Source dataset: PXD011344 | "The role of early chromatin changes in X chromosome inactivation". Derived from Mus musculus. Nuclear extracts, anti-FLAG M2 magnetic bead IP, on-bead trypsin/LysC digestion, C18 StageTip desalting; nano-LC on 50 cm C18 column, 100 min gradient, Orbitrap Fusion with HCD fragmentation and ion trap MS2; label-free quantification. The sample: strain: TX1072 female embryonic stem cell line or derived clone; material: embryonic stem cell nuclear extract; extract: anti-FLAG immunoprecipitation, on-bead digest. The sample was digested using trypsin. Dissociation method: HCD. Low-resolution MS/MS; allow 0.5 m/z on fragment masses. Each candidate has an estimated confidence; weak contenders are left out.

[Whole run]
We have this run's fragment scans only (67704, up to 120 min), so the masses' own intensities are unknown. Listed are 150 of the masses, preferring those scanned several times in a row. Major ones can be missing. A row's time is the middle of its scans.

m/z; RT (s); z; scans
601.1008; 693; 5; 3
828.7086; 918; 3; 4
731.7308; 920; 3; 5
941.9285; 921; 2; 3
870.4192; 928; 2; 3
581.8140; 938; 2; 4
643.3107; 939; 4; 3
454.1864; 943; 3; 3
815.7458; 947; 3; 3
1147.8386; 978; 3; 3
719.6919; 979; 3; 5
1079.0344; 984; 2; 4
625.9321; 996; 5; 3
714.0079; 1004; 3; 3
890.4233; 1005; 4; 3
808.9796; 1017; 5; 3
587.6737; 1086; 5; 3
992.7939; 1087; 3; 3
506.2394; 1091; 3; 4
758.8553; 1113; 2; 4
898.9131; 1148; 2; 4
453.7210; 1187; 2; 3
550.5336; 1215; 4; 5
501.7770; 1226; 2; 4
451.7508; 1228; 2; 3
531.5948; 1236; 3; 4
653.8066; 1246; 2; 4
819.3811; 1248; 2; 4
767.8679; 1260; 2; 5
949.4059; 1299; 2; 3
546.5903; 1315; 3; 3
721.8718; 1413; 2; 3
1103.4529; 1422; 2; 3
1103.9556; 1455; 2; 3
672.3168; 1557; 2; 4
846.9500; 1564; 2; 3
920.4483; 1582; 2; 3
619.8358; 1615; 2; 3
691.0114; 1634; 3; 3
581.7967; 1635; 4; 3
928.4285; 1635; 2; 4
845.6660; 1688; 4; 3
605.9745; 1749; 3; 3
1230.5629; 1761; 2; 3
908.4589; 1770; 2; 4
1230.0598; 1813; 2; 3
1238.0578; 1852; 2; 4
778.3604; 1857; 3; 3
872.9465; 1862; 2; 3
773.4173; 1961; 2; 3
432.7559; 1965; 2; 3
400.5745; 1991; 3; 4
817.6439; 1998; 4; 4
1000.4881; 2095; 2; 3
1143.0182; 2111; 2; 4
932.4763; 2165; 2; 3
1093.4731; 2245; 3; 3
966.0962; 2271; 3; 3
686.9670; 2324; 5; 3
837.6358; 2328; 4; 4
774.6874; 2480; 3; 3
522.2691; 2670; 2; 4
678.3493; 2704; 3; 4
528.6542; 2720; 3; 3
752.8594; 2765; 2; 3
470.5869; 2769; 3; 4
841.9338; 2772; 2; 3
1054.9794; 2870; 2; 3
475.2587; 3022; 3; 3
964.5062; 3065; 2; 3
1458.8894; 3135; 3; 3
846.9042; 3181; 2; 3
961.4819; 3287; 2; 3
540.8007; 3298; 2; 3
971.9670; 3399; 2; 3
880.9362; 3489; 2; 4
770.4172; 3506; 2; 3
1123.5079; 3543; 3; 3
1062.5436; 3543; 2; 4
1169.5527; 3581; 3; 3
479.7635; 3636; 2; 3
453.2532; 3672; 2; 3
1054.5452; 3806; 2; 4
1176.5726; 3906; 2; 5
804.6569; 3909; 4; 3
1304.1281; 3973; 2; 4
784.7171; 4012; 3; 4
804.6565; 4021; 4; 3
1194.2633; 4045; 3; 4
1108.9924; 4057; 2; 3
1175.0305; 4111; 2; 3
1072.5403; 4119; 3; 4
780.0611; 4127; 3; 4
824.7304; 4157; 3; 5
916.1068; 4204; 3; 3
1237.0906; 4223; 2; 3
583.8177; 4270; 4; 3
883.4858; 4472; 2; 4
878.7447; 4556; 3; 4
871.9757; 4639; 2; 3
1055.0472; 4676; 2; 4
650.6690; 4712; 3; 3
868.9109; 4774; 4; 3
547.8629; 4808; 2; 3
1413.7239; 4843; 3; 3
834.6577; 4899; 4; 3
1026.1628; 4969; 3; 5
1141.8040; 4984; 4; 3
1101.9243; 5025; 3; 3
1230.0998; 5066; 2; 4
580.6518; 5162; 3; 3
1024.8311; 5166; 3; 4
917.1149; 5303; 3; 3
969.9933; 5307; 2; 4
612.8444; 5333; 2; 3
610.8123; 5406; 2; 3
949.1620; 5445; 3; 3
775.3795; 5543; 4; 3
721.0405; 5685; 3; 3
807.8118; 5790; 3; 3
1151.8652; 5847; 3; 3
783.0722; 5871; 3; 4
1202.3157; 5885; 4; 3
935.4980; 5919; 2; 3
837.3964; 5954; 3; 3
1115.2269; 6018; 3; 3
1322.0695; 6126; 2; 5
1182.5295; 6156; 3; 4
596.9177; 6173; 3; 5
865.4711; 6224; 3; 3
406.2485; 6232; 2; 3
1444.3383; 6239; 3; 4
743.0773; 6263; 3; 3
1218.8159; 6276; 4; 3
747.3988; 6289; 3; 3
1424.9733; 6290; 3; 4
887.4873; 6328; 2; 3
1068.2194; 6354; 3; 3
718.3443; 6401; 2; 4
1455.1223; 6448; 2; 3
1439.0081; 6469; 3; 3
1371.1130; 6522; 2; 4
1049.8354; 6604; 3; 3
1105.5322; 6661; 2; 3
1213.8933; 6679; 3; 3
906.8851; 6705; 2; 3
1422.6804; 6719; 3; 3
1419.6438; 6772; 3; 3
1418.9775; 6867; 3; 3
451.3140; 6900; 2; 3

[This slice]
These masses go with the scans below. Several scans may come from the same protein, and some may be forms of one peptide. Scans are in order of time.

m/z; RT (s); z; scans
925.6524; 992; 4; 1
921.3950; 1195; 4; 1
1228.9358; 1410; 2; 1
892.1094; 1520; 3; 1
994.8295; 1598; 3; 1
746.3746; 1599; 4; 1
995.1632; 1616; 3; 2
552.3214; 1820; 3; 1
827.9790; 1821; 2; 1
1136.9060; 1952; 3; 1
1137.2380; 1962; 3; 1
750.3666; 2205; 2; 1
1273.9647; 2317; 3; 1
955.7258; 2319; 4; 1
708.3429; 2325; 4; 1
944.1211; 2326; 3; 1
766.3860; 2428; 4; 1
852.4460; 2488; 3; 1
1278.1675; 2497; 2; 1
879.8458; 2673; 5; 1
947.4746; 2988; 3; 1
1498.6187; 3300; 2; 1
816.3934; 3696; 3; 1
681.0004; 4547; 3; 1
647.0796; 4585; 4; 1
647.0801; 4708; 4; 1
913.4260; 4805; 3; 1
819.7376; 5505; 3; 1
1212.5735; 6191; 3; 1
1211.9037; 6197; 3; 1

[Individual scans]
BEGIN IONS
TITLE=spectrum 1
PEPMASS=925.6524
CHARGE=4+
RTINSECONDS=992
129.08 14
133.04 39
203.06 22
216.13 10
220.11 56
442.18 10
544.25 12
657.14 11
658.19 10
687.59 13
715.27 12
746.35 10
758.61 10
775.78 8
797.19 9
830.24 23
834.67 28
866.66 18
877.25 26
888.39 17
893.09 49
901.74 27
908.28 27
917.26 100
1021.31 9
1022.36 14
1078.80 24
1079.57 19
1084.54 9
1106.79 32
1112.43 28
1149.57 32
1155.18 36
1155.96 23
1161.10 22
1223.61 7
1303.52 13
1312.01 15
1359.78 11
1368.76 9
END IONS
Explained peaks: y1 = 133.04, y2-NH3 = 203.06, b2 = 216.13, y2 = 220.11, b5-NH3 = 544.25, y10 = 1078.80, b32+++ = 1161.10, b24++ = 1312.01
First choice: QSEDTNPESKESDTKNEVNGTSEDIKSEGDTQSN (prob. 60%)
Source protein: Luc7-like protein 3 (Luc7l3, Q5SUF2), if the peptide is right

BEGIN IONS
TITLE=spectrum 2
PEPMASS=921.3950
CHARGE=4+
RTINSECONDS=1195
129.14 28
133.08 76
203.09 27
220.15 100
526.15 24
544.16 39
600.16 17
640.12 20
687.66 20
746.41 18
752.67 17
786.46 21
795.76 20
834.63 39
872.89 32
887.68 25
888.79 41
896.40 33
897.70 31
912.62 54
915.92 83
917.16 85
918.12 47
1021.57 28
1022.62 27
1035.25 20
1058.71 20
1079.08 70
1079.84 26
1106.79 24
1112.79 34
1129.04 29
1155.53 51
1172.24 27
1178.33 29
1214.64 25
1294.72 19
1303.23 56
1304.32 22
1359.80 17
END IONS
Explained peaks: y1 = 133.08, y2-NH3 = 203.09, y2 = 220.15, b5-H2O = 526.15, b5 = 544.16, b6-H2O = 640.12, b16++ = 887.68, p-H2O++++ = 917.16, b28+++ = 1021.57, b19++ = 1058.71, b30+++ = 1079.08, b31+++ = 1112.79, b32+++ = 1155.53, b22-H2O++ = 1172.24, b24++ = 1303.23, b25++ = 1359.80
First choice: (-17.03)-QSEDTNPESKESDTKNEVNGTSEDIKSEGDTQSN (prob. 90%)
Source protein: Luc7-like protein 3 (Luc7l3, Q5SUF2)

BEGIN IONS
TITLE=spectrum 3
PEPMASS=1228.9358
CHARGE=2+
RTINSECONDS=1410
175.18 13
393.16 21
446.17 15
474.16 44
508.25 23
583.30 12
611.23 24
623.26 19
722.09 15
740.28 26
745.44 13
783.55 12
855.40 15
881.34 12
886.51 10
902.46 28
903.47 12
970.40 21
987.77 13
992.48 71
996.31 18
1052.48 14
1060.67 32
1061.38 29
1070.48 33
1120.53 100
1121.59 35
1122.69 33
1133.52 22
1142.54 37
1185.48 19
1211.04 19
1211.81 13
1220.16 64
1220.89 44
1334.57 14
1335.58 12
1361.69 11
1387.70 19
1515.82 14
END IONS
Explained peaks: y1 = 175.18, y3 = 393.16, a3 = 446.17, b3 = 474.16, y4 = 508.25, a4 = 583.30, b4 = 611.23, y5 = 623.26, b5 = 740.28, b6 = 855.40, b7 = 970.40, y17++ = 992.48, y18++ = 1060.67, y9 = 1070.48, y19++ = 1142.54, b9 or y10 = 1185.48, p-H2O++ = 1220.16, p-NH3++ = 1220.89
First choice: (+42.01)-MYHHEDDTNSDMNSDDDMSR (prob. 99%)
Source protein: Paternally-expressed gene 3 protein (Peg3, Q3URU2)

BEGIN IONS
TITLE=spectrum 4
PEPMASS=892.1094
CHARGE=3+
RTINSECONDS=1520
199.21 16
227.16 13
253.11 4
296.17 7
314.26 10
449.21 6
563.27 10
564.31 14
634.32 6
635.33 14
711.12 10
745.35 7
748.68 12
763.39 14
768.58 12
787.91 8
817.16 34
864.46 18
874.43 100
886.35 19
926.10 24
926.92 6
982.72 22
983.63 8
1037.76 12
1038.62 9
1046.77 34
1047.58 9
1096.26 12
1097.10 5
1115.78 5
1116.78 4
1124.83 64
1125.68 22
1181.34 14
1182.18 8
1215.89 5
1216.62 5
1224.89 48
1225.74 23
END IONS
Explained peaks: a2 = 199.21, b2 = 227.16, b3-H2O = 296.17, b3 = 314.26, y10++ = 564.31, b17+++ = 635.33, y12++ = 711.12, y13++ = 768.58, y21+++ = 787.91, y16++ = 926.10, y17++ = 982.72, y18++ = 1046.77, y19++ = 1096.26, y20++ = 1124.83, y21++ = 1181.34, y22++ = 1224.89
First choice: LLSLGVQLAEDDRHSHMTQGHSSR (prob. 90%)
Source protein: Paternally-expressed gene 3 protein (Peg3, Q3URU2)

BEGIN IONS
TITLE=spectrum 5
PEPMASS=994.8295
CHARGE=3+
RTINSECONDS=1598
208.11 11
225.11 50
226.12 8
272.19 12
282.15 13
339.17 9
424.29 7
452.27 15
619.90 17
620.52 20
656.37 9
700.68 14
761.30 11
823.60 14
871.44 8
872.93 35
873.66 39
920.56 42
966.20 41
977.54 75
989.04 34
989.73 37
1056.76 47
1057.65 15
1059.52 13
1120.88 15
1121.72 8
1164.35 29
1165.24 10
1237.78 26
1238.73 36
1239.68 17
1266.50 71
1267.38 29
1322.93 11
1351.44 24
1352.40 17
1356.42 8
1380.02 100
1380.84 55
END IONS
Explained peaks: b2 = 225.11, y2 = 272.19, b3 = 282.15, b4 = 339.17, a5 = 424.29, b5 = 452.27, b7 = 656.37, b15++ = 761.30, b9 = 871.44, y26+++ = 920.56, y27+++ = 966.20, p-H2O+++ = 989.04, y19++ = 1056.76, y9 = 1059.52, y20++ = 1120.88, y21++ = 1164.35, y22++ = 1237.78, y23++ = 1266.50, y24++ = 1322.93, y25++ = 1351.44, b26++ = 1356.42, y26++ = 1380.02
First choice: SHGGLGFSKPRPVAESSTQSSSSIYYPR (prob. 90%)
Source protein: Paternally-expressed gene 3 protein (Peg3, Q3URU2)

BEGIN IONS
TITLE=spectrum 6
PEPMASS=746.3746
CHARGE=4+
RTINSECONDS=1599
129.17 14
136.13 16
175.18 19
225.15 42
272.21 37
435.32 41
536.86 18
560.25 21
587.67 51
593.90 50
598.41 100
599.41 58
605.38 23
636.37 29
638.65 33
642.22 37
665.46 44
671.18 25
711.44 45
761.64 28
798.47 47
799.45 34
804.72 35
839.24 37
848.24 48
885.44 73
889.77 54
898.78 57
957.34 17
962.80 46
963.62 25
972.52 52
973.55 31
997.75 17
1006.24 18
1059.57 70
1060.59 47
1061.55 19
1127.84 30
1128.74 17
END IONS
Same neutral mass as scan 5, in a different charge state and at about the same time. Recurring here: scan 5's b2, y2 and y9.
Explained peaks: immonium Y = 136.13, y1 = 175.18, b2 = 225.15, y2 = 272.21, y3 = 435.32, b16+++ = 536.86, y4 = 598.41, b19+++ = 642.22, b20+++ = 671.18, y5 = 711.44, y6 = 798.47, b16++ = 804.72, b17++ = 848.24, y7 = 885.44, b18++ = 898.78, b19++ = 962.80, y8 = 972.52, y8 isotope = 973.55, b20++ = 1006.24, y9 = 1059.57, y9 isotope = 1060.59
First choice: SHGGLGFSKPRPVAESSTQSSSSIYYPR (prob. 90%)
Source protein: Paternally-expressed gene 3 protein (Peg3, Q3URU2)

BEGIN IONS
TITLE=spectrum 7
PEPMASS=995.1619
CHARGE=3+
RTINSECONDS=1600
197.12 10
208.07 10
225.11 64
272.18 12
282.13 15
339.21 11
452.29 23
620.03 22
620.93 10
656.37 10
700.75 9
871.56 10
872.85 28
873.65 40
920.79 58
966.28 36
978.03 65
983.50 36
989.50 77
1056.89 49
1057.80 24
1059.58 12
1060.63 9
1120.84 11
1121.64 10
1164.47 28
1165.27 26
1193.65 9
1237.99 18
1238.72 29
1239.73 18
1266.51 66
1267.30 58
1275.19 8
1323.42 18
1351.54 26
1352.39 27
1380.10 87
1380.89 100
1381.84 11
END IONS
Explained peaks: a2 = 197.12, b2 = 225.11, y2 = 272.18, b3 = 282.13, b4 = 339.21, b5 = 452.29, b7 = 656.37, b21+++ = 700.75, b9 = 871.56, y26+++ = 920.79, y27+++ = 966.28, p-H2O+++ = 989.50, y19++ = 1056.89, y9 = 1059.58, y9 isotope = 1060.63, y20++ = 1120.84, y21++ = 1164.47, b24++ or a12 = 1193.65, y22++ = 1237.99, y23++ = 1266.51, b25++ = 1275.19, y24++ = 1323.42, y25++ = 1351.54, y26++ = 1380.10
First choice: SHGGLGFSKPRPVAESSTQ(+0.98)SSSSIYYPR (prob. 45%); alternatively SHGGLGFSKPRPVAESSTQSSSSIYYPR at M+1 (prob. 30%)
Deamidation and a 13C precursor both add about 1 Da.
Source protein: Paternally-expressed gene 3 protein (Peg3, Q3URU2), if the peptide is right

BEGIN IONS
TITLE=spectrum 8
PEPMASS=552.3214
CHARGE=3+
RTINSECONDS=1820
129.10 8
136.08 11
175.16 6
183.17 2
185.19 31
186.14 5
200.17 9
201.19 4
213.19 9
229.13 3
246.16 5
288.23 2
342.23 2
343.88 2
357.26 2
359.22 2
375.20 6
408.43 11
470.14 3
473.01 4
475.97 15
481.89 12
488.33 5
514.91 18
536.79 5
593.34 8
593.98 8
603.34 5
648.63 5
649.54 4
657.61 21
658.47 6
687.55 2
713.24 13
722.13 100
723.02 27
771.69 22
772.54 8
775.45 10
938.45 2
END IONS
Explained peaks: y1 = 175.16, a2 = 185.19, b2 = 213.19, y2 = 288.23, b3 = 342.23, y5++ = 343.88, y6++ = 408.43, b4 = 470.14, y7++ = 473.01, y11+++ = 481.89, y12+++ = 514.91, y8++ = 536.79, y9++ = 593.34, y10++ = 657.61, y11-H2O++ or y11-NH3++ = 713.24, y11++ = 722.13, y12++ = 771.69
First choice: LVEQLKEERELLR (prob. 99%)
Source protein: Luc7-like protein 3 (Luc7l3, Q5SUF2)

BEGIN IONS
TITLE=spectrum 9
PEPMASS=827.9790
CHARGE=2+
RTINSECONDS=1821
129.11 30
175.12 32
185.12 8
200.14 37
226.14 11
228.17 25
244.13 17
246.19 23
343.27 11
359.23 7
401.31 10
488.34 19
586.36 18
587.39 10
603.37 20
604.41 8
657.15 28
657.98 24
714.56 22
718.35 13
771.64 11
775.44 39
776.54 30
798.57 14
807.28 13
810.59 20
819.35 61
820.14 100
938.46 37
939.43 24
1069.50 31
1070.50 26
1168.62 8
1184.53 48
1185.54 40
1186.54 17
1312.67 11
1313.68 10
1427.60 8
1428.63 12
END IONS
Explained peaks: y1 = 175.12, a2 = 185.12, y3 = 401.31, y12++ = 771.64, y6-NH3 = 798.57, p-H2O++ = 819.35, y9-NH3 = 1168.62
First choice: LVEQLKEERELLR (prob. 90%)
Source protein: Luc7-like protein 3 (Luc7l3, Q5SUF2)

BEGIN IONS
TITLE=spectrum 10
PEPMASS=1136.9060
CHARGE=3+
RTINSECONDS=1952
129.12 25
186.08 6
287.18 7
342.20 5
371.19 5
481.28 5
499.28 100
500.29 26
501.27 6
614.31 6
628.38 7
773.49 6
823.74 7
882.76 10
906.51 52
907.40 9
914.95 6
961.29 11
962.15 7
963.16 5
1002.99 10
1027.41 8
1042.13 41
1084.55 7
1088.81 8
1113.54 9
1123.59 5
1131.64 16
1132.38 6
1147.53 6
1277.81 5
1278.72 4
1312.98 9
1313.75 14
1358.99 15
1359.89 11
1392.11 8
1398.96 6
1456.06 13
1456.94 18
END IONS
Explained peaks: y1-H2O = 129.12, y5-H2O = 481.28, y5 = 499.28, y5 isotope = 500.29, y6 = 614.31, b6 = 628.38, y16++ = 823.74, b16++ = 882.76, y30+++ = 1084.55, b21++ = 1123.59, y24++ = 1277.81, b27++ = 1456.06
First choice: TGKPMINLYTDKDTGKPKGEATVSFDDPPSAK (prob. 90%)
Source protein: TAF15 RNA polymerase II, TATA box binding protein (TBP)-associated factor (Taf15, Q8BQ46)

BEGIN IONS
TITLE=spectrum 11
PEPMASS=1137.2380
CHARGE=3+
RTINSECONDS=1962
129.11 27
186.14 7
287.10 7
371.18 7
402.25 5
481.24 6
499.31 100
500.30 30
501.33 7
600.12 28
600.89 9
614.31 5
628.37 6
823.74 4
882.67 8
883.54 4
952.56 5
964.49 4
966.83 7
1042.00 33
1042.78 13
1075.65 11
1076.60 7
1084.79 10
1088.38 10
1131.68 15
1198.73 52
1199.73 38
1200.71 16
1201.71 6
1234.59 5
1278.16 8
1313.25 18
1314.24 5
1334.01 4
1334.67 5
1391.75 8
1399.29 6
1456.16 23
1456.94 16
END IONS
Explained peaks: y1-H2O = 129.11, y4 = 402.25, y5-H2O = 481.24, y5 = 499.31, y5 isotope = 500.30, y6 = 614.31, b6 = 628.37, y16++ = 823.74, b16++ = 882.67, y19++ = 966.83, y29+++ = 1042.00, y25++ = 1334.01, b27++ = 1456.16
First choice: TGKPMINLYTDKDTGKPKGEATVSFDDPPSAK at M+1 (prob. 30%); alternatively TGKPMIN(+0.98)LYTDKDTGKPKGEATVSFDDPPSAK (prob. 5%)
Deamidation and a 13C precursor both add about 1 Da.
Source protein: TAF15 RNA polymerase II, TATA box binding protein (TBP)-associated factor (Taf15, Q8BQ46), if the peptide is right

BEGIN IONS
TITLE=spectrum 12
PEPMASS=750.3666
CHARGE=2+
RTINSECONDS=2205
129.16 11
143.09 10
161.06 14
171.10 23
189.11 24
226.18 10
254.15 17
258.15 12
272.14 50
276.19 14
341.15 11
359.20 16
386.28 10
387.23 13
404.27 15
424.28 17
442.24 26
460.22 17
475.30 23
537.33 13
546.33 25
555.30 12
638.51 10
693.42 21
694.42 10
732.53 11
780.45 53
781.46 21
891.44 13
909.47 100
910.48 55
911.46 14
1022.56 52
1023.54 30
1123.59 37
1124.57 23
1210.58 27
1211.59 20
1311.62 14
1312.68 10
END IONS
Explained peaks: y1-H2O = 129.16, a2 = 161.06, b2-H2O = 171.10, b2 = 189.11, y2-H2O = 258.15, b3-H2O = 272.14, y2 = 276.19, b4-H2O = 359.20, y3-H2O = 386.28, y3-NH3 = 387.23, y3 = 404.27, b5-H2O = 460.22, y4 = 475.30, y5 = 546.33, y6 = 693.42, y6 isotope = 694.42, y7 = 780.45, y7 isotope = 781.46, y8-H2O = 891.44, y8 = 909.47, y8 isotope = 910.48, y9 = 1022.56, y9 isotope = 1023.54, y10 = 1123.59, y10 isotope = 1124.57, y11 = 1210.58, y11 isotope = 1211.59, y12 = 1311.62, y12 isotope = 1312.68
First choice: STTSTIESFAAQEK (prob. 99%)
Source protein: Luc7-like protein 3 (Luc7l3, Q5SUF2)

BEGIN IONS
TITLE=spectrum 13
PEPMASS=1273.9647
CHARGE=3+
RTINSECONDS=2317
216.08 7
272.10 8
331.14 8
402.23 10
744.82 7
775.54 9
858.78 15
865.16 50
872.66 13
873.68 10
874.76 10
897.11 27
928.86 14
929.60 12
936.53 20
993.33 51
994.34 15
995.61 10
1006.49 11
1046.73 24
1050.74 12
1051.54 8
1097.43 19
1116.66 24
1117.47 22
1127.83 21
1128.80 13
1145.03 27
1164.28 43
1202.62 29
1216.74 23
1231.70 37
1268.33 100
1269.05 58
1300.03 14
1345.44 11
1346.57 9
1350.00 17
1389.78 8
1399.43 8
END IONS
Explained peaks: b2 = 216.08, b3 = 331.14, b4 = 402.23, y14++ = 865.16, y7 = 936.53, y16++ = 993.33, b9-NH3 = 1006.49, b18++ = 1046.73, y17++ = 1050.74, y27+++ = 1097.43, y29+++ = 1164.28, y30+++ = 1202.62, p-H2O+++ = 1268.33, y21++ = 1300.03, y22++ = 1350.00, y11 = 1389.78, y23++ = 1399.43
First choice: SQDAESYQNVVELKEDKKPQNPIQDNLENYRK (prob. 90%)
Source protein: Paternally-expressed gene 3 protein (Peg3, Q3URU2)

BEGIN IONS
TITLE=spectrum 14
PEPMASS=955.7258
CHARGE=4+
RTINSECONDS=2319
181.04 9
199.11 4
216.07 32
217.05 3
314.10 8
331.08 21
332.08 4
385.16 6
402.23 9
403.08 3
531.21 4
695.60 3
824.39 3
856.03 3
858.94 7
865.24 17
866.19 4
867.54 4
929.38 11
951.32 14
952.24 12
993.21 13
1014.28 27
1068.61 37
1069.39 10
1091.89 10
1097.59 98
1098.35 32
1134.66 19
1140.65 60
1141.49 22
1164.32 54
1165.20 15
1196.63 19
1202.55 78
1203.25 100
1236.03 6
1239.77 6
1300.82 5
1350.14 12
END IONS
Same neutral mass as scan 13, at another charge and at about the same time. Shared peaks include scan 13's b3, b4, y14++, y16++, y22++, y27+++, y29+++ and y30+++.
Explained peaks: b2-NH3 = 199.11, b2 = 216.07, b3-NH3 = 314.10, b3 = 331.08, b4-NH3 = 385.16, b4 = 402.23, b5 = 531.21, y11++ = 695.60, y20+++ = 824.39, y14++ = 865.24, y15++ = 929.38, p-H2O++++ = 951.32, y16++ = 993.21, y25+++ = 1014.28, y26+++ = 1068.61, y27+++ = 1097.59, y28+++ = 1140.65, y29+++ = 1164.32, y30-H2O+++ or y30-NH3+++ = 1196.63, y30+++ = 1202.55, y20++ = 1236.03, y22++ = 1350.14
First choice: SQDAESYQNVVELKEDKKPQNPIQDNLENYRK (prob. 90%)
Source protein: Paternally-expressed gene 3 protein (Peg3, Q3URU2)

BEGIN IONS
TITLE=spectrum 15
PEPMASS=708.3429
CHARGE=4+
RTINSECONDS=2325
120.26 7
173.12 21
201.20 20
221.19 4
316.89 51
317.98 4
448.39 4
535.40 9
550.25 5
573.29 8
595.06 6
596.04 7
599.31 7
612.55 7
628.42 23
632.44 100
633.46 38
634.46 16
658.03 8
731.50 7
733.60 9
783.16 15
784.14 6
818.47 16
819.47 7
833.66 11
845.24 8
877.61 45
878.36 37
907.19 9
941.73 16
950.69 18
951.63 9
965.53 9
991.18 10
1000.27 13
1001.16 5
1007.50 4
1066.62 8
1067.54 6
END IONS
Explained peaks: immonium F = 120.26, a2 = 173.12, b2 = 201.20, y6++ = 316.89, y4 = 448.39, y5 = 535.40, y6 = 632.44, y6 isotope = 633.46, y7 = 731.50, y8 = 818.47, y8 isotope = 819.47, b16++ = 833.66, y24+++ = 845.24, y25+++ = 877.61, y9 = 965.53, y10 = 1066.62, y10 isotope = 1067.54
First choice: AEPPSLSGESHDSKQDVTFSVPSSSVR (prob. 90%)
Source protein: Paternally-expressed gene 3 protein (Peg3, Q3URU2)

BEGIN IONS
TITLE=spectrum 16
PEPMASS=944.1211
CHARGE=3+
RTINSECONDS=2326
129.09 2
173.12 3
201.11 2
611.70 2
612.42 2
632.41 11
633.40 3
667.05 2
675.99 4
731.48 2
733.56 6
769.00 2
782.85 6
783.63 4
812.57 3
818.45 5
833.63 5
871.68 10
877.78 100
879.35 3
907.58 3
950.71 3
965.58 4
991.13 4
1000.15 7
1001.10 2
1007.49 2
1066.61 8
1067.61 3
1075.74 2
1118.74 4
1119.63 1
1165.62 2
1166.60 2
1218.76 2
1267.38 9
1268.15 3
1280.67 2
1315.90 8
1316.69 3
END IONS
Same neutral mass as scan 15, in a different charge state and at about the same time. The peaks in common include that scan's b2, b16++, y6, y7, y8, y9, y10 and y25+++.
Explained peaks: a2 = 173.12, b2 = 201.11, y6 = 632.41, y6 isotope = 633.40, y7 = 731.48, y15++ = 812.57, y8 = 818.45, b16++ = 833.63, y25-H2O+++ = 871.68, y25+++ = 877.78, y9 = 965.58, y10 = 1066.61, y10 isotope = 1067.61, y21++ = 1118.74, y11 = 1165.62, y11 isotope = 1166.60, y23++ = 1218.76, y24++ = 1267.38, y12 = 1280.67, y25++ = 1315.90
First choice: AEPPSLSGESHDSKQDVTFSVPSSSVR (prob. 99%)
Source protein: Paternally-expressed gene 3 protein (Peg3, Q3URU2)

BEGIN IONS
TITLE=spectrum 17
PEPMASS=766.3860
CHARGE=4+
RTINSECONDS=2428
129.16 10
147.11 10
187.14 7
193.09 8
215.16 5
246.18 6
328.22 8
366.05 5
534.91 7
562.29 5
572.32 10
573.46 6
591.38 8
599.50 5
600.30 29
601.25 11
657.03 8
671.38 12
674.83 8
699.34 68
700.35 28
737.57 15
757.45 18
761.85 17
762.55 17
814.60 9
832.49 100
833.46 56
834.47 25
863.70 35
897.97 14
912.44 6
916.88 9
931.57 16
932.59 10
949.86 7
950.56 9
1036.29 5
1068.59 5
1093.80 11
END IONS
Explained peaks: no ion series assigned
First choice: unidentified

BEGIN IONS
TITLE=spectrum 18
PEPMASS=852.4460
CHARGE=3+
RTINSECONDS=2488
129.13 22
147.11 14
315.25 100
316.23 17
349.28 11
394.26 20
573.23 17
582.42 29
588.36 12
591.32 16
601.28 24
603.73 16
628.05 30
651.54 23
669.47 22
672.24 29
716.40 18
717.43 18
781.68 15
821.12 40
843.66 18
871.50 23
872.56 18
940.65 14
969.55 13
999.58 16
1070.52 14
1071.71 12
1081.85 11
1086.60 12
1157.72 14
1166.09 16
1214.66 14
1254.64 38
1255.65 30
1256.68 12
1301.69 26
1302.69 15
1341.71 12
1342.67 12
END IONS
Explained peaks: y1-H2O = 129.13, y1 = 147.11, y3 = 315.25, b4 = 394.26, y6 = 582.42, b6 = 588.36, y12++ = 628.05, b13++ = 651.54, y7 = 669.47, b9 = 871.50, y9 = 969.55, b10 = 999.58, y10 = 1070.52, y21++ = 1081.85, b11 = 1086.60, y11 = 1157.72, y23++ = 1166.09, b12 = 1214.66, y12 = 1254.64, y12 isotope = 1255.65, b13 = 1301.69, b13 isotope = 1302.69, y13 = 1341.71, y13 isotope = 1342.67
First choice: KPPAPPSPVQSQSPSTNWSPAVPAK (prob. 99%)
Source protein: Serine/arginine repetitive matrix protein 1 (Srrm1, Q52KI8)

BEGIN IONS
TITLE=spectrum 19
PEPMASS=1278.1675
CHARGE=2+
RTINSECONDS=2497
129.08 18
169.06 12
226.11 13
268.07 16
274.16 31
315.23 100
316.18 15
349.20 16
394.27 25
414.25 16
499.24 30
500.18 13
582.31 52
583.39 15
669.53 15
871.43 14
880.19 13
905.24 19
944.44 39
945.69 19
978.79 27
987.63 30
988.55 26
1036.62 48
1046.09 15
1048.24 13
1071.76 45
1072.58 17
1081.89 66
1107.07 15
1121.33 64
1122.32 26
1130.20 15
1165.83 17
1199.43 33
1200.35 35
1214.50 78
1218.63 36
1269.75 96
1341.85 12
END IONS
The same neutral mass as scan 18, in a different charge state and at about the same time. Recurring here: scan 18's b4, b9, y3, y6, y7, y13, y21++ and y23++.
Explained peaks: y1-H2O = 129.08, b2 = 226.11, y3 = 315.23, b4 = 394.27, y4 = 414.25, y6 = 582.31, y6 isotope = 583.39, y7 = 669.53, b9 = 871.43, b18++ = 944.44, b19++ = 987.63, b21++ = 1071.76, y21++ = 1081.89, b22++ = 1121.33, y23++ = 1165.83, b12 or y24++ = 1214.50, y13 = 1341.85
First choice: KPPAPPSPVQSQSPSTNWSPAVPAK (prob. 90%)
Source protein: Serine/arginine repetitive matrix protein 1 (Srrm1, Q52KI8)

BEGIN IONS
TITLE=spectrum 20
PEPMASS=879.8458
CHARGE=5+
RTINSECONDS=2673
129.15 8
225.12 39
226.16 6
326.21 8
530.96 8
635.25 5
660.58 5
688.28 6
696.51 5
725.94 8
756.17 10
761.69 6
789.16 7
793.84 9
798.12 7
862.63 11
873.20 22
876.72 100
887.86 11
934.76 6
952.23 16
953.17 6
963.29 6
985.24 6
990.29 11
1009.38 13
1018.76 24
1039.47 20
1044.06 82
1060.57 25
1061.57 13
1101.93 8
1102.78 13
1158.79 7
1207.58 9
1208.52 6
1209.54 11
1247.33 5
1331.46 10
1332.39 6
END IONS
Explained peaks: y1-H2O = 129.15, b2 = 225.12, b3 = 326.21, y10++ = 530.96, b6 = 696.51, y14++ = 789.16, b21+++ = 793.84, a8 = 862.63, y24+++ = 887.86, y17++ = 952.23, b17++ = 990.29, y18++ = 1009.38, y10 = 1060.57, y10 isotope = 1061.57, y21++ = 1158.79, y11 = 1207.58, y11 isotope = 1208.52, y22++ = 1209.54, b22++ = 1247.33, y24++ = 1331.46
First choice: SHTITRPPENKDDDKPFTISVNPNDKLKFPIMENGSQGK (prob. 90%)
Source protein: Paternally-expressed gene 3 protein (Peg3, Q3URU2)

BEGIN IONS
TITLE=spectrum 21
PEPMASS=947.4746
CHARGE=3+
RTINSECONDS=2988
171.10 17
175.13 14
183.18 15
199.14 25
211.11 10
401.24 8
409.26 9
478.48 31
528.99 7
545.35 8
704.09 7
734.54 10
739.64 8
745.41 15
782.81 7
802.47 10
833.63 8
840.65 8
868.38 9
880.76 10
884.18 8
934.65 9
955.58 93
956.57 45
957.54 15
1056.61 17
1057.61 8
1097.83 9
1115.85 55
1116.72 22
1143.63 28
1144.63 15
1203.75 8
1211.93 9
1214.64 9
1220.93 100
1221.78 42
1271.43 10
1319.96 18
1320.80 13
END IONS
Explained peaks: y1 = 175.13, b4 = 401.24, y8++ = 478.48, y9++ = 528.99, y4 = 545.35, y6 = 745.41, b18-H2O++ = 884.18, b19-H2O++ = 934.65, y8 = 955.58, y8 isotope = 956.57, y9 = 1056.61, y9 isotope = 1057.61, y21++ = 1115.85, y10 = 1143.63, y10 isotope = 1144.63, b24-H2O++ = 1203.75, y11 = 1214.64, y23++ = 1220.93, y24++ = 1271.43, y25++ = 1319.96
First choice: MAPTPIPTRSPSDSSTASTPIAEQIER (prob. 90%)
Source protein: Drebrin (Dbn1, Q9QXS6)

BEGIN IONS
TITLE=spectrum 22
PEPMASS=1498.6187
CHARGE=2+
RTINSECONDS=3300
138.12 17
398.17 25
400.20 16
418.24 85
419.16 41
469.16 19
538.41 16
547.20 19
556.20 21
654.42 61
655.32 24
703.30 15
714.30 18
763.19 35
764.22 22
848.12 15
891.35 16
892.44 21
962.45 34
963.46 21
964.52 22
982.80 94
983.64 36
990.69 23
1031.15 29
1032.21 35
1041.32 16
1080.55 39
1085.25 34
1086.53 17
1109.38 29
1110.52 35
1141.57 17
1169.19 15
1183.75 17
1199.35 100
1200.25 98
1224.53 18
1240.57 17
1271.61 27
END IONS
Explained peaks: b4-H2O = 398.17, y4-H2O = 400.20, y4 = 418.24, b5-H2O = 469.16, y5 = 547.20, b6-H2O = 556.20, b7 = 703.30, y7 = 763.19, y7 isotope = 764.22, y8 = 891.35, y9 = 962.45, y9 isotope = 963.46, y10 = 1109.38
First choice: EGTQASEGYFSQSQEEEFAQSEEPCAK (prob. 90%)
Source protein: Drebrin (Dbn1, Q9QXS6)

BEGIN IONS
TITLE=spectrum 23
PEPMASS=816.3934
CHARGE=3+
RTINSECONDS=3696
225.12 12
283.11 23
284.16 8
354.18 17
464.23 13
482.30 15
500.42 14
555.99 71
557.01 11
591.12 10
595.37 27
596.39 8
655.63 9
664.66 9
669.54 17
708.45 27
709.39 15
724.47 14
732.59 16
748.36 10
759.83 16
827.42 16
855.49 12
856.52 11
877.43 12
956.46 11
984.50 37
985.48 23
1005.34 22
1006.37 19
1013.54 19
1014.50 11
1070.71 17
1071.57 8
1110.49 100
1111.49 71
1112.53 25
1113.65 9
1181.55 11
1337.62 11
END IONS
Explained peaks: b2 = 225.12, b5-H2O = 464.23, b5 = 482.30, y10++ = 555.99, y11++ = 591.12, b6 = 595.37, b6 isotope = 596.39, b13++ = 669.54, b7 = 708.45, b7 isotope = 709.39, y6 = 724.47, y14++ = 732.59, y7 = 827.42, b8 = 855.49, y8 = 956.46, b9 = 984.50, b9 isotope = 985.48, y9 = 1013.54, y9 isotope = 1014.50, y10 = 1110.49, y10 isotope = 1111.49, y11 = 1181.55, b13 = 1337.62
First choice: SHASVIIFEPANAPGECSGYIER (prob. 99%)
Source protein: Paternally-expressed gene 3 protein (Peg3, Q3URU2)

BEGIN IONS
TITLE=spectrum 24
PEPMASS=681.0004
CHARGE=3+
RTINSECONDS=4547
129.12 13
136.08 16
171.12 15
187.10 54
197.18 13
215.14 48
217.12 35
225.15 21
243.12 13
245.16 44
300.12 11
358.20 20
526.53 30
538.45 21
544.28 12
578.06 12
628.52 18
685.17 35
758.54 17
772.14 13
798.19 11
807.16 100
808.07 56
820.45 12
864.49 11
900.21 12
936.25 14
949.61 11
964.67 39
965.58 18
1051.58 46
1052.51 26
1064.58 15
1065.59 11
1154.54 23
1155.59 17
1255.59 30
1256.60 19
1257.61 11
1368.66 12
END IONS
Explained peaks: y1-H2O = 129.12, a2 = 215.14, b2-H2O = 225.15, b2 = 243.12, b3 = 300.12, y8++ = 526.53, y13+++ = 538.45, b10++ = 544.28, y9++ = 578.06, y10++ = 628.52, y11++ = 685.17, y12++ = 758.54, y13-H2O++ = 798.19, y13++ = 807.16, y15++ = 900.21, y8 = 1051.58, y8 isotope = 1052.51, y9 = 1154.54, y9 isotope = 1155.59, y10 = 1255.59, y10 isotope = 1256.60, y11 = 1368.66
First choice: ELGEPFLTCPNFNEFRK (prob. 99%)
Source protein: Paternally-expressed gene 3 protein (Peg3, Q3URU2)

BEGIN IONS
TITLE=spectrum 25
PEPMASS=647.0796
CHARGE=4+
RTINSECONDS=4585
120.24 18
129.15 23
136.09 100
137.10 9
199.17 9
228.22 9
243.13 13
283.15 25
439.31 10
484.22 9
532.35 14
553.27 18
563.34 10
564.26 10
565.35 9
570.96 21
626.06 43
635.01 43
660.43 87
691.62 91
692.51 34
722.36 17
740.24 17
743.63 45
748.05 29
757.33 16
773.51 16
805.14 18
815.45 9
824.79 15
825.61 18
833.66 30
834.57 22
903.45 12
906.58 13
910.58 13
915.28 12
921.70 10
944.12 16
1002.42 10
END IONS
Explained peaks: immonium F = 120.24, y1-H2O = 129.15, immonium Y = 136.09, a2 = 283.15, b3 = 439.31, b4 = 553.27, y4 = 563.34, y9++ = 570.96, y10-H2O++ = 626.06, y10++ = 635.01, y5 = 660.43, y11++ = 691.62, b6-NH3 = 740.24, y12++ = 748.05, b6 = 757.33, y6 = 773.51, y13++ = 805.14, y14++ = 833.66, b7-NH3 = 903.45, y7 = 910.58, y15++ = 915.28
First choice: YFQNFGYGNIIQDDHIPFLRK (prob. 99%)
Source protein: Glutaminyl-peptide cyclotransferase (Qpct, Q9CYK2)

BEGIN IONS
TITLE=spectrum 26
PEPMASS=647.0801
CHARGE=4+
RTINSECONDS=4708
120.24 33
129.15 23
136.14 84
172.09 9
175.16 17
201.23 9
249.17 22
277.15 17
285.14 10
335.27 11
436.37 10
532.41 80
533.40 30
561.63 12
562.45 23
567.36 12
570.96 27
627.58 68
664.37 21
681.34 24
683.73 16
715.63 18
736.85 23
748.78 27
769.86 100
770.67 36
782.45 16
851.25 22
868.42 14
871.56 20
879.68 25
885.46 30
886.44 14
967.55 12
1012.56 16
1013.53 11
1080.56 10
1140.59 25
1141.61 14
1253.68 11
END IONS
Explained peaks: immonium F = 120.24, immonium Y = 136.14, y1 = 175.16, y4 = 532.41, y4 isotope = 533.40, b4 = 567.36, y9++ = 570.96, y10++ = 627.58, b5-NH3 = 664.37, b5 = 681.34, y11++ = 683.73, y13++ = 769.86, y6 = 782.45, y14++ = 851.25, b7-NH3 = 868.42, y15++ = 879.68, b7 = 885.46, b7 isotope = 886.44, y8 = 1012.56, y8 isotope = 1013.53, y9 = 1140.59, y9 isotope = 1141.61, y10 = 1253.68
First choice: KYFQNFGYGNIIQDDHIPFLR (prob. 99%)
Source protein: Glutaminyl-peptide cyclotransferase (Qpct, Q9CYK2)

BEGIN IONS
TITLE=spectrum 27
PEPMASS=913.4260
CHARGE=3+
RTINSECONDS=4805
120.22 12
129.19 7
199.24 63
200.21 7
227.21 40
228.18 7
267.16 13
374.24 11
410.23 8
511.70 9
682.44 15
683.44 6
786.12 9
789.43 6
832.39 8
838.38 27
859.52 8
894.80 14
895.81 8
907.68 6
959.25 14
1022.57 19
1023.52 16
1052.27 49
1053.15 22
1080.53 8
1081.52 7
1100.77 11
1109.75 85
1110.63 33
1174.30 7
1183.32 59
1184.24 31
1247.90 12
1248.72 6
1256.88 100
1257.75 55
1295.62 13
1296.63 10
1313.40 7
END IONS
Explained peaks: immonium F = 120.22, a2 = 199.24, b2 = 227.21, b3 = 374.24, y9++ or b9++ = 511.70, y6 = 682.44, y6 isotope = 683.44, y20+++ = 789.43, y21+++ = 838.38, y15++ = 894.80, y16++ = 959.25, y9 or b9 = 1022.57, y18++ = 1052.27, y19-H2O++ = 1100.77, y19++ = 1109.75, y20-H2O++ = 1174.30, y20++ = 1183.32, y21-H2O++ = 1247.90, y21++ = 1256.88, y11 = 1295.62, y11 isotope = 1296.63, y22++ = 1313.40
First choice: LIFFDGEEAFHHWSPQDSLYGSR (prob. 99%)
Source protein: Glutaminyl-peptide cyclotransferase (Qpct, Q9CYK2)

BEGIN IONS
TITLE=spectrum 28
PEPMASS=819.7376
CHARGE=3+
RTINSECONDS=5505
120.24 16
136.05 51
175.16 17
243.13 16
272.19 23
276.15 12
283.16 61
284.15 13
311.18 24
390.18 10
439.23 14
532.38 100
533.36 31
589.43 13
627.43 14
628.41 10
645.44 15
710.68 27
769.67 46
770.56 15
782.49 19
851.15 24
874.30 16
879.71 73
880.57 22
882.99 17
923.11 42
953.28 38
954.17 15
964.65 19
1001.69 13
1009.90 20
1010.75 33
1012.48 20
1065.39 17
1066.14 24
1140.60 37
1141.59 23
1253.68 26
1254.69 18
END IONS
Relative to scan 25, the neutral mass is about 128.10 Da lighter. Shared peaks include scan 25's b3. Moved by the same mass, divided by the ion's charge: that scan's y5 to 532.38 (y4 here), y6 to 645.44 (y5 here), y7 to 782.49 (y6 here), y14++ to 769.67 (y13++ here), y15++ to 851.15 (y14++ here).
Explained peaks: immonium F = 120.24, immonium Y = 136.05, y1 = 175.16, a2 = 283.16, b2 = 311.18, b3 = 439.23, y4 = 532.38, y4 isotope = 533.36, y10++ or y5-H2O = 627.43, y5 = 645.44, y13++ = 769.67, y6 = 782.49, y14++ = 851.15, y15++ = 879.71, y16++ = 953.28, y17++ = 1009.90, y9 = 1140.60, y9 isotope = 1141.59, y10 = 1253.68, y10 isotope = 1254.69
First choice: YFQNFGYGNIIQDDHIPFLR (prob. 99%)
Source protein: Glutaminyl-peptide cyclotransferase (Qpct, Q9CYK2)

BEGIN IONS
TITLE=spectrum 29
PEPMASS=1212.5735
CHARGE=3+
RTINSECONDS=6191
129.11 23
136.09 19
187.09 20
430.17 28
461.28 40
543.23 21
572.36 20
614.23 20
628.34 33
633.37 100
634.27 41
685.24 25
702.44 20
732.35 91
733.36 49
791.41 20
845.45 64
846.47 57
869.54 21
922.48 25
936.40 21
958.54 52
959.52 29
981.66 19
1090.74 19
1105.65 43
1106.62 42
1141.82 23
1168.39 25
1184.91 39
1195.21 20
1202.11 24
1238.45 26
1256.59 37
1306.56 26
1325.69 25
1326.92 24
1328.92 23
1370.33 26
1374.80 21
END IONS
Explained peaks: y4 = 461.28, y6 = 633.37, y6 isotope = 634.27, b7-H2O = 702.44, y7 = 732.35, y7 isotope = 733.36, y8 = 845.45, b9-H2O = 936.40, y9 = 958.54, y9 isotope = 959.52, y10 = 1105.65, b21-H2O++ or y21++ = 1141.82, b22++ = 1202.11, y24++ = 1306.56, a13 = 1325.69
First choice: STTSTIESFAAQEKQMEVCEVCGAFLIVGDAQSR (prob. 90%)
Source protein: Luc7-like protein 3 (Luc7l3, Q5SUF2)

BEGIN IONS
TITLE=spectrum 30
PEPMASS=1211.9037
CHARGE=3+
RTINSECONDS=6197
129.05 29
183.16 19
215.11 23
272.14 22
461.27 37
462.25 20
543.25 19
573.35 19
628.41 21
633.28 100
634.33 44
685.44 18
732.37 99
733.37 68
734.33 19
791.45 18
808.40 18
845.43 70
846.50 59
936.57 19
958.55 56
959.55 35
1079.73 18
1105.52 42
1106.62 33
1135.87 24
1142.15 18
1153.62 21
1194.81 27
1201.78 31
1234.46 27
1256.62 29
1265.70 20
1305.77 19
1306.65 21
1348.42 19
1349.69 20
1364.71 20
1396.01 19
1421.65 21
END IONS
Explained peaks: b3-H2O = 272.14, y4 = 461.27, b6-H2O = 573.35, y6 = 633.28, y6 isotope = 634.33, y7 = 732.37, y8 = 845.43, b9 = 936.57, y9 = 958.55, y9 isotope = 959.55, y10 = 1105.52, y10 isotope = 1106.62, y25++ = 1349.69
First choice: STTSTIE(-18.01)SFAAQEKQM(+15.99)EVCEVCGAFLIVGDAQSR (prob. 5%); alternatively STTS(-18.01)TIESFAAQEKQM(+15.99)EVCEVCGAFLIVGDAQSR (prob. 5%); alternatively STTSTIES(-18.01)FAAQEKQM(+15.99)EVCEVCGAFLIVGDAQSR (prob. 5%); alternatively STTST(-18.01)IESFAAQEKQM(+15.99)EVCEVCGAFLIVGDAQSR (prob. 5%)
Too few site-determining ions to place the modification firmly.
Source protein: Luc7-like protein 3 (Luc7l3, Q5SUF2), if the peptide is right

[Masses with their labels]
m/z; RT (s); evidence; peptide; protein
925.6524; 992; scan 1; QSEDTNPESKESDTKNEVNGTSEDIKSEGDTQSN (uncertain); Luc7l3, if the peptide is right
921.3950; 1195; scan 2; (-17.03)-QSEDTNPESKESDTKNEVNGTSEDIKSEGDTQSN; Luc7l3
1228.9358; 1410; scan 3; (+42.01)-MYHHEDDTNSDMNSDDDMSR; Peg3
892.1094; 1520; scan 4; LLSLGVQLAEDDRHSHMTQGHSSR; Peg3
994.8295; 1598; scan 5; SHGGLGFSKPRPVAESSTQSSSSIYYPR; Peg3
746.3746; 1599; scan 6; SHGGLGFSKPRPVAESSTQSSSSIYYPR; Peg3
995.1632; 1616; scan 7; SHGGLGFSKPRPVAESSTQ(+0.98)SSSSIYYPR (only a guess); Peg3, if the peptide is right
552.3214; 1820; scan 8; LVEQLKEERELLR; Luc7l3
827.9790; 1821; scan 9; LVEQLKEERELLR; Luc7l3
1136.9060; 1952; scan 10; TGKPMINLYTDKDTGKPKGEATVSFDDPPSAK; Taf15
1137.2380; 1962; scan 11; TGKPMINLYTDKDTGKPKGEATVSFDDPPSAK at M+1 (only a guess); Taf15, if the peptide is right
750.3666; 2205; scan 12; STTSTIESFAAQEK; Luc7l3
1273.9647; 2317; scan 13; SQDAESYQNVVELKEDKKPQNPIQDNLENYRK; Peg3
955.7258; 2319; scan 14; SQDAESYQNVVELKEDKKPQNPIQDNLENYRK; Peg3
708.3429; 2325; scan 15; AEPPSLSGESHDSKQDVTFSVPSSSVR; Peg3
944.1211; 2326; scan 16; AEPPSLSGESHDSKQDVTFSVPSSSVR; Peg3
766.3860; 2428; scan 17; unassigned; -
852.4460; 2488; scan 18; KPPAPPSPVQSQSPSTNWSPAVPAK; Srrm1
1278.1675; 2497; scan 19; KPPAPPSPVQSQSPSTNWSPAVPAK; Srrm1
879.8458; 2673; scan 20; SHTITRPPENKDDDKPFTISVNPNDKLKFPIMENGSQGK; Peg3
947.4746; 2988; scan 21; MAPTPIPTRSPSDSSTASTPIAEQIER; Dbn1
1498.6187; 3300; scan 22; EGTQASEGYFSQSQEEEFAQSEEPCAK; Dbn1
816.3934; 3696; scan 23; SHASVIIFEPANAPGECSGYIER; Peg3
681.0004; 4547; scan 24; ELGEPFLTCPNFNEFRK; Peg3
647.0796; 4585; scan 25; YFQNFGYGNIIQDDHIPFLRK; Qpct
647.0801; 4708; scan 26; KYFQNFGYGNIIQDDHIPFLR; Qpct
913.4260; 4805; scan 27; LIFFDGEEAFHHWSPQDSLYGSR; Qpct
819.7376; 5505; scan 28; YFQNFGYGNIIQDDHIPFLR; Qpct
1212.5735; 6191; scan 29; STTSTIESFAAQEKQMEVCEVCGAFLIVGDAQSR; Luc7l3
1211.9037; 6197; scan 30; STTSTIE(-18.01)SFAAQEKQM(+15.99)EVCEVCGAFLIVGDAQSR (only a guess); Luc7l3, if the peptide is right

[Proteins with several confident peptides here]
- Scans 2, 8, 9, 12 and 29: 4 peptides of Luc7-like protein 3 (Luc7l3, Q5SUF2). These scans cover residues 161-207 and 399-432 of its 432 residues. Scans 1 and 30 may belong here too.
- Scans 3, 4, 5, 6, 13, 14, 15, 16, 20, 23 and 24: 8 peptides of Paternally-expressed gene 3 protein (Peg3, Q3URU2). These scans cover residues 1-20, 97-152, 496-512, 620-658, 676-703, 784-810 and 1509-1531 of its 1571 residues. Scan 7 may belong here too.
- Scans 21 and 22: 2 peptides of Drebrin (Dbn1, Q9QXS6). These scans cover residues 376-402 and 646-672 of its 706 residues.
- Scans 25, 26, 27 and 28: 4 peptides of Glutaminyl-peptide cyclotransferase (Qpct, Q9CYK2). These scans cover residues 196-218 and 293-314 of its 362 residues.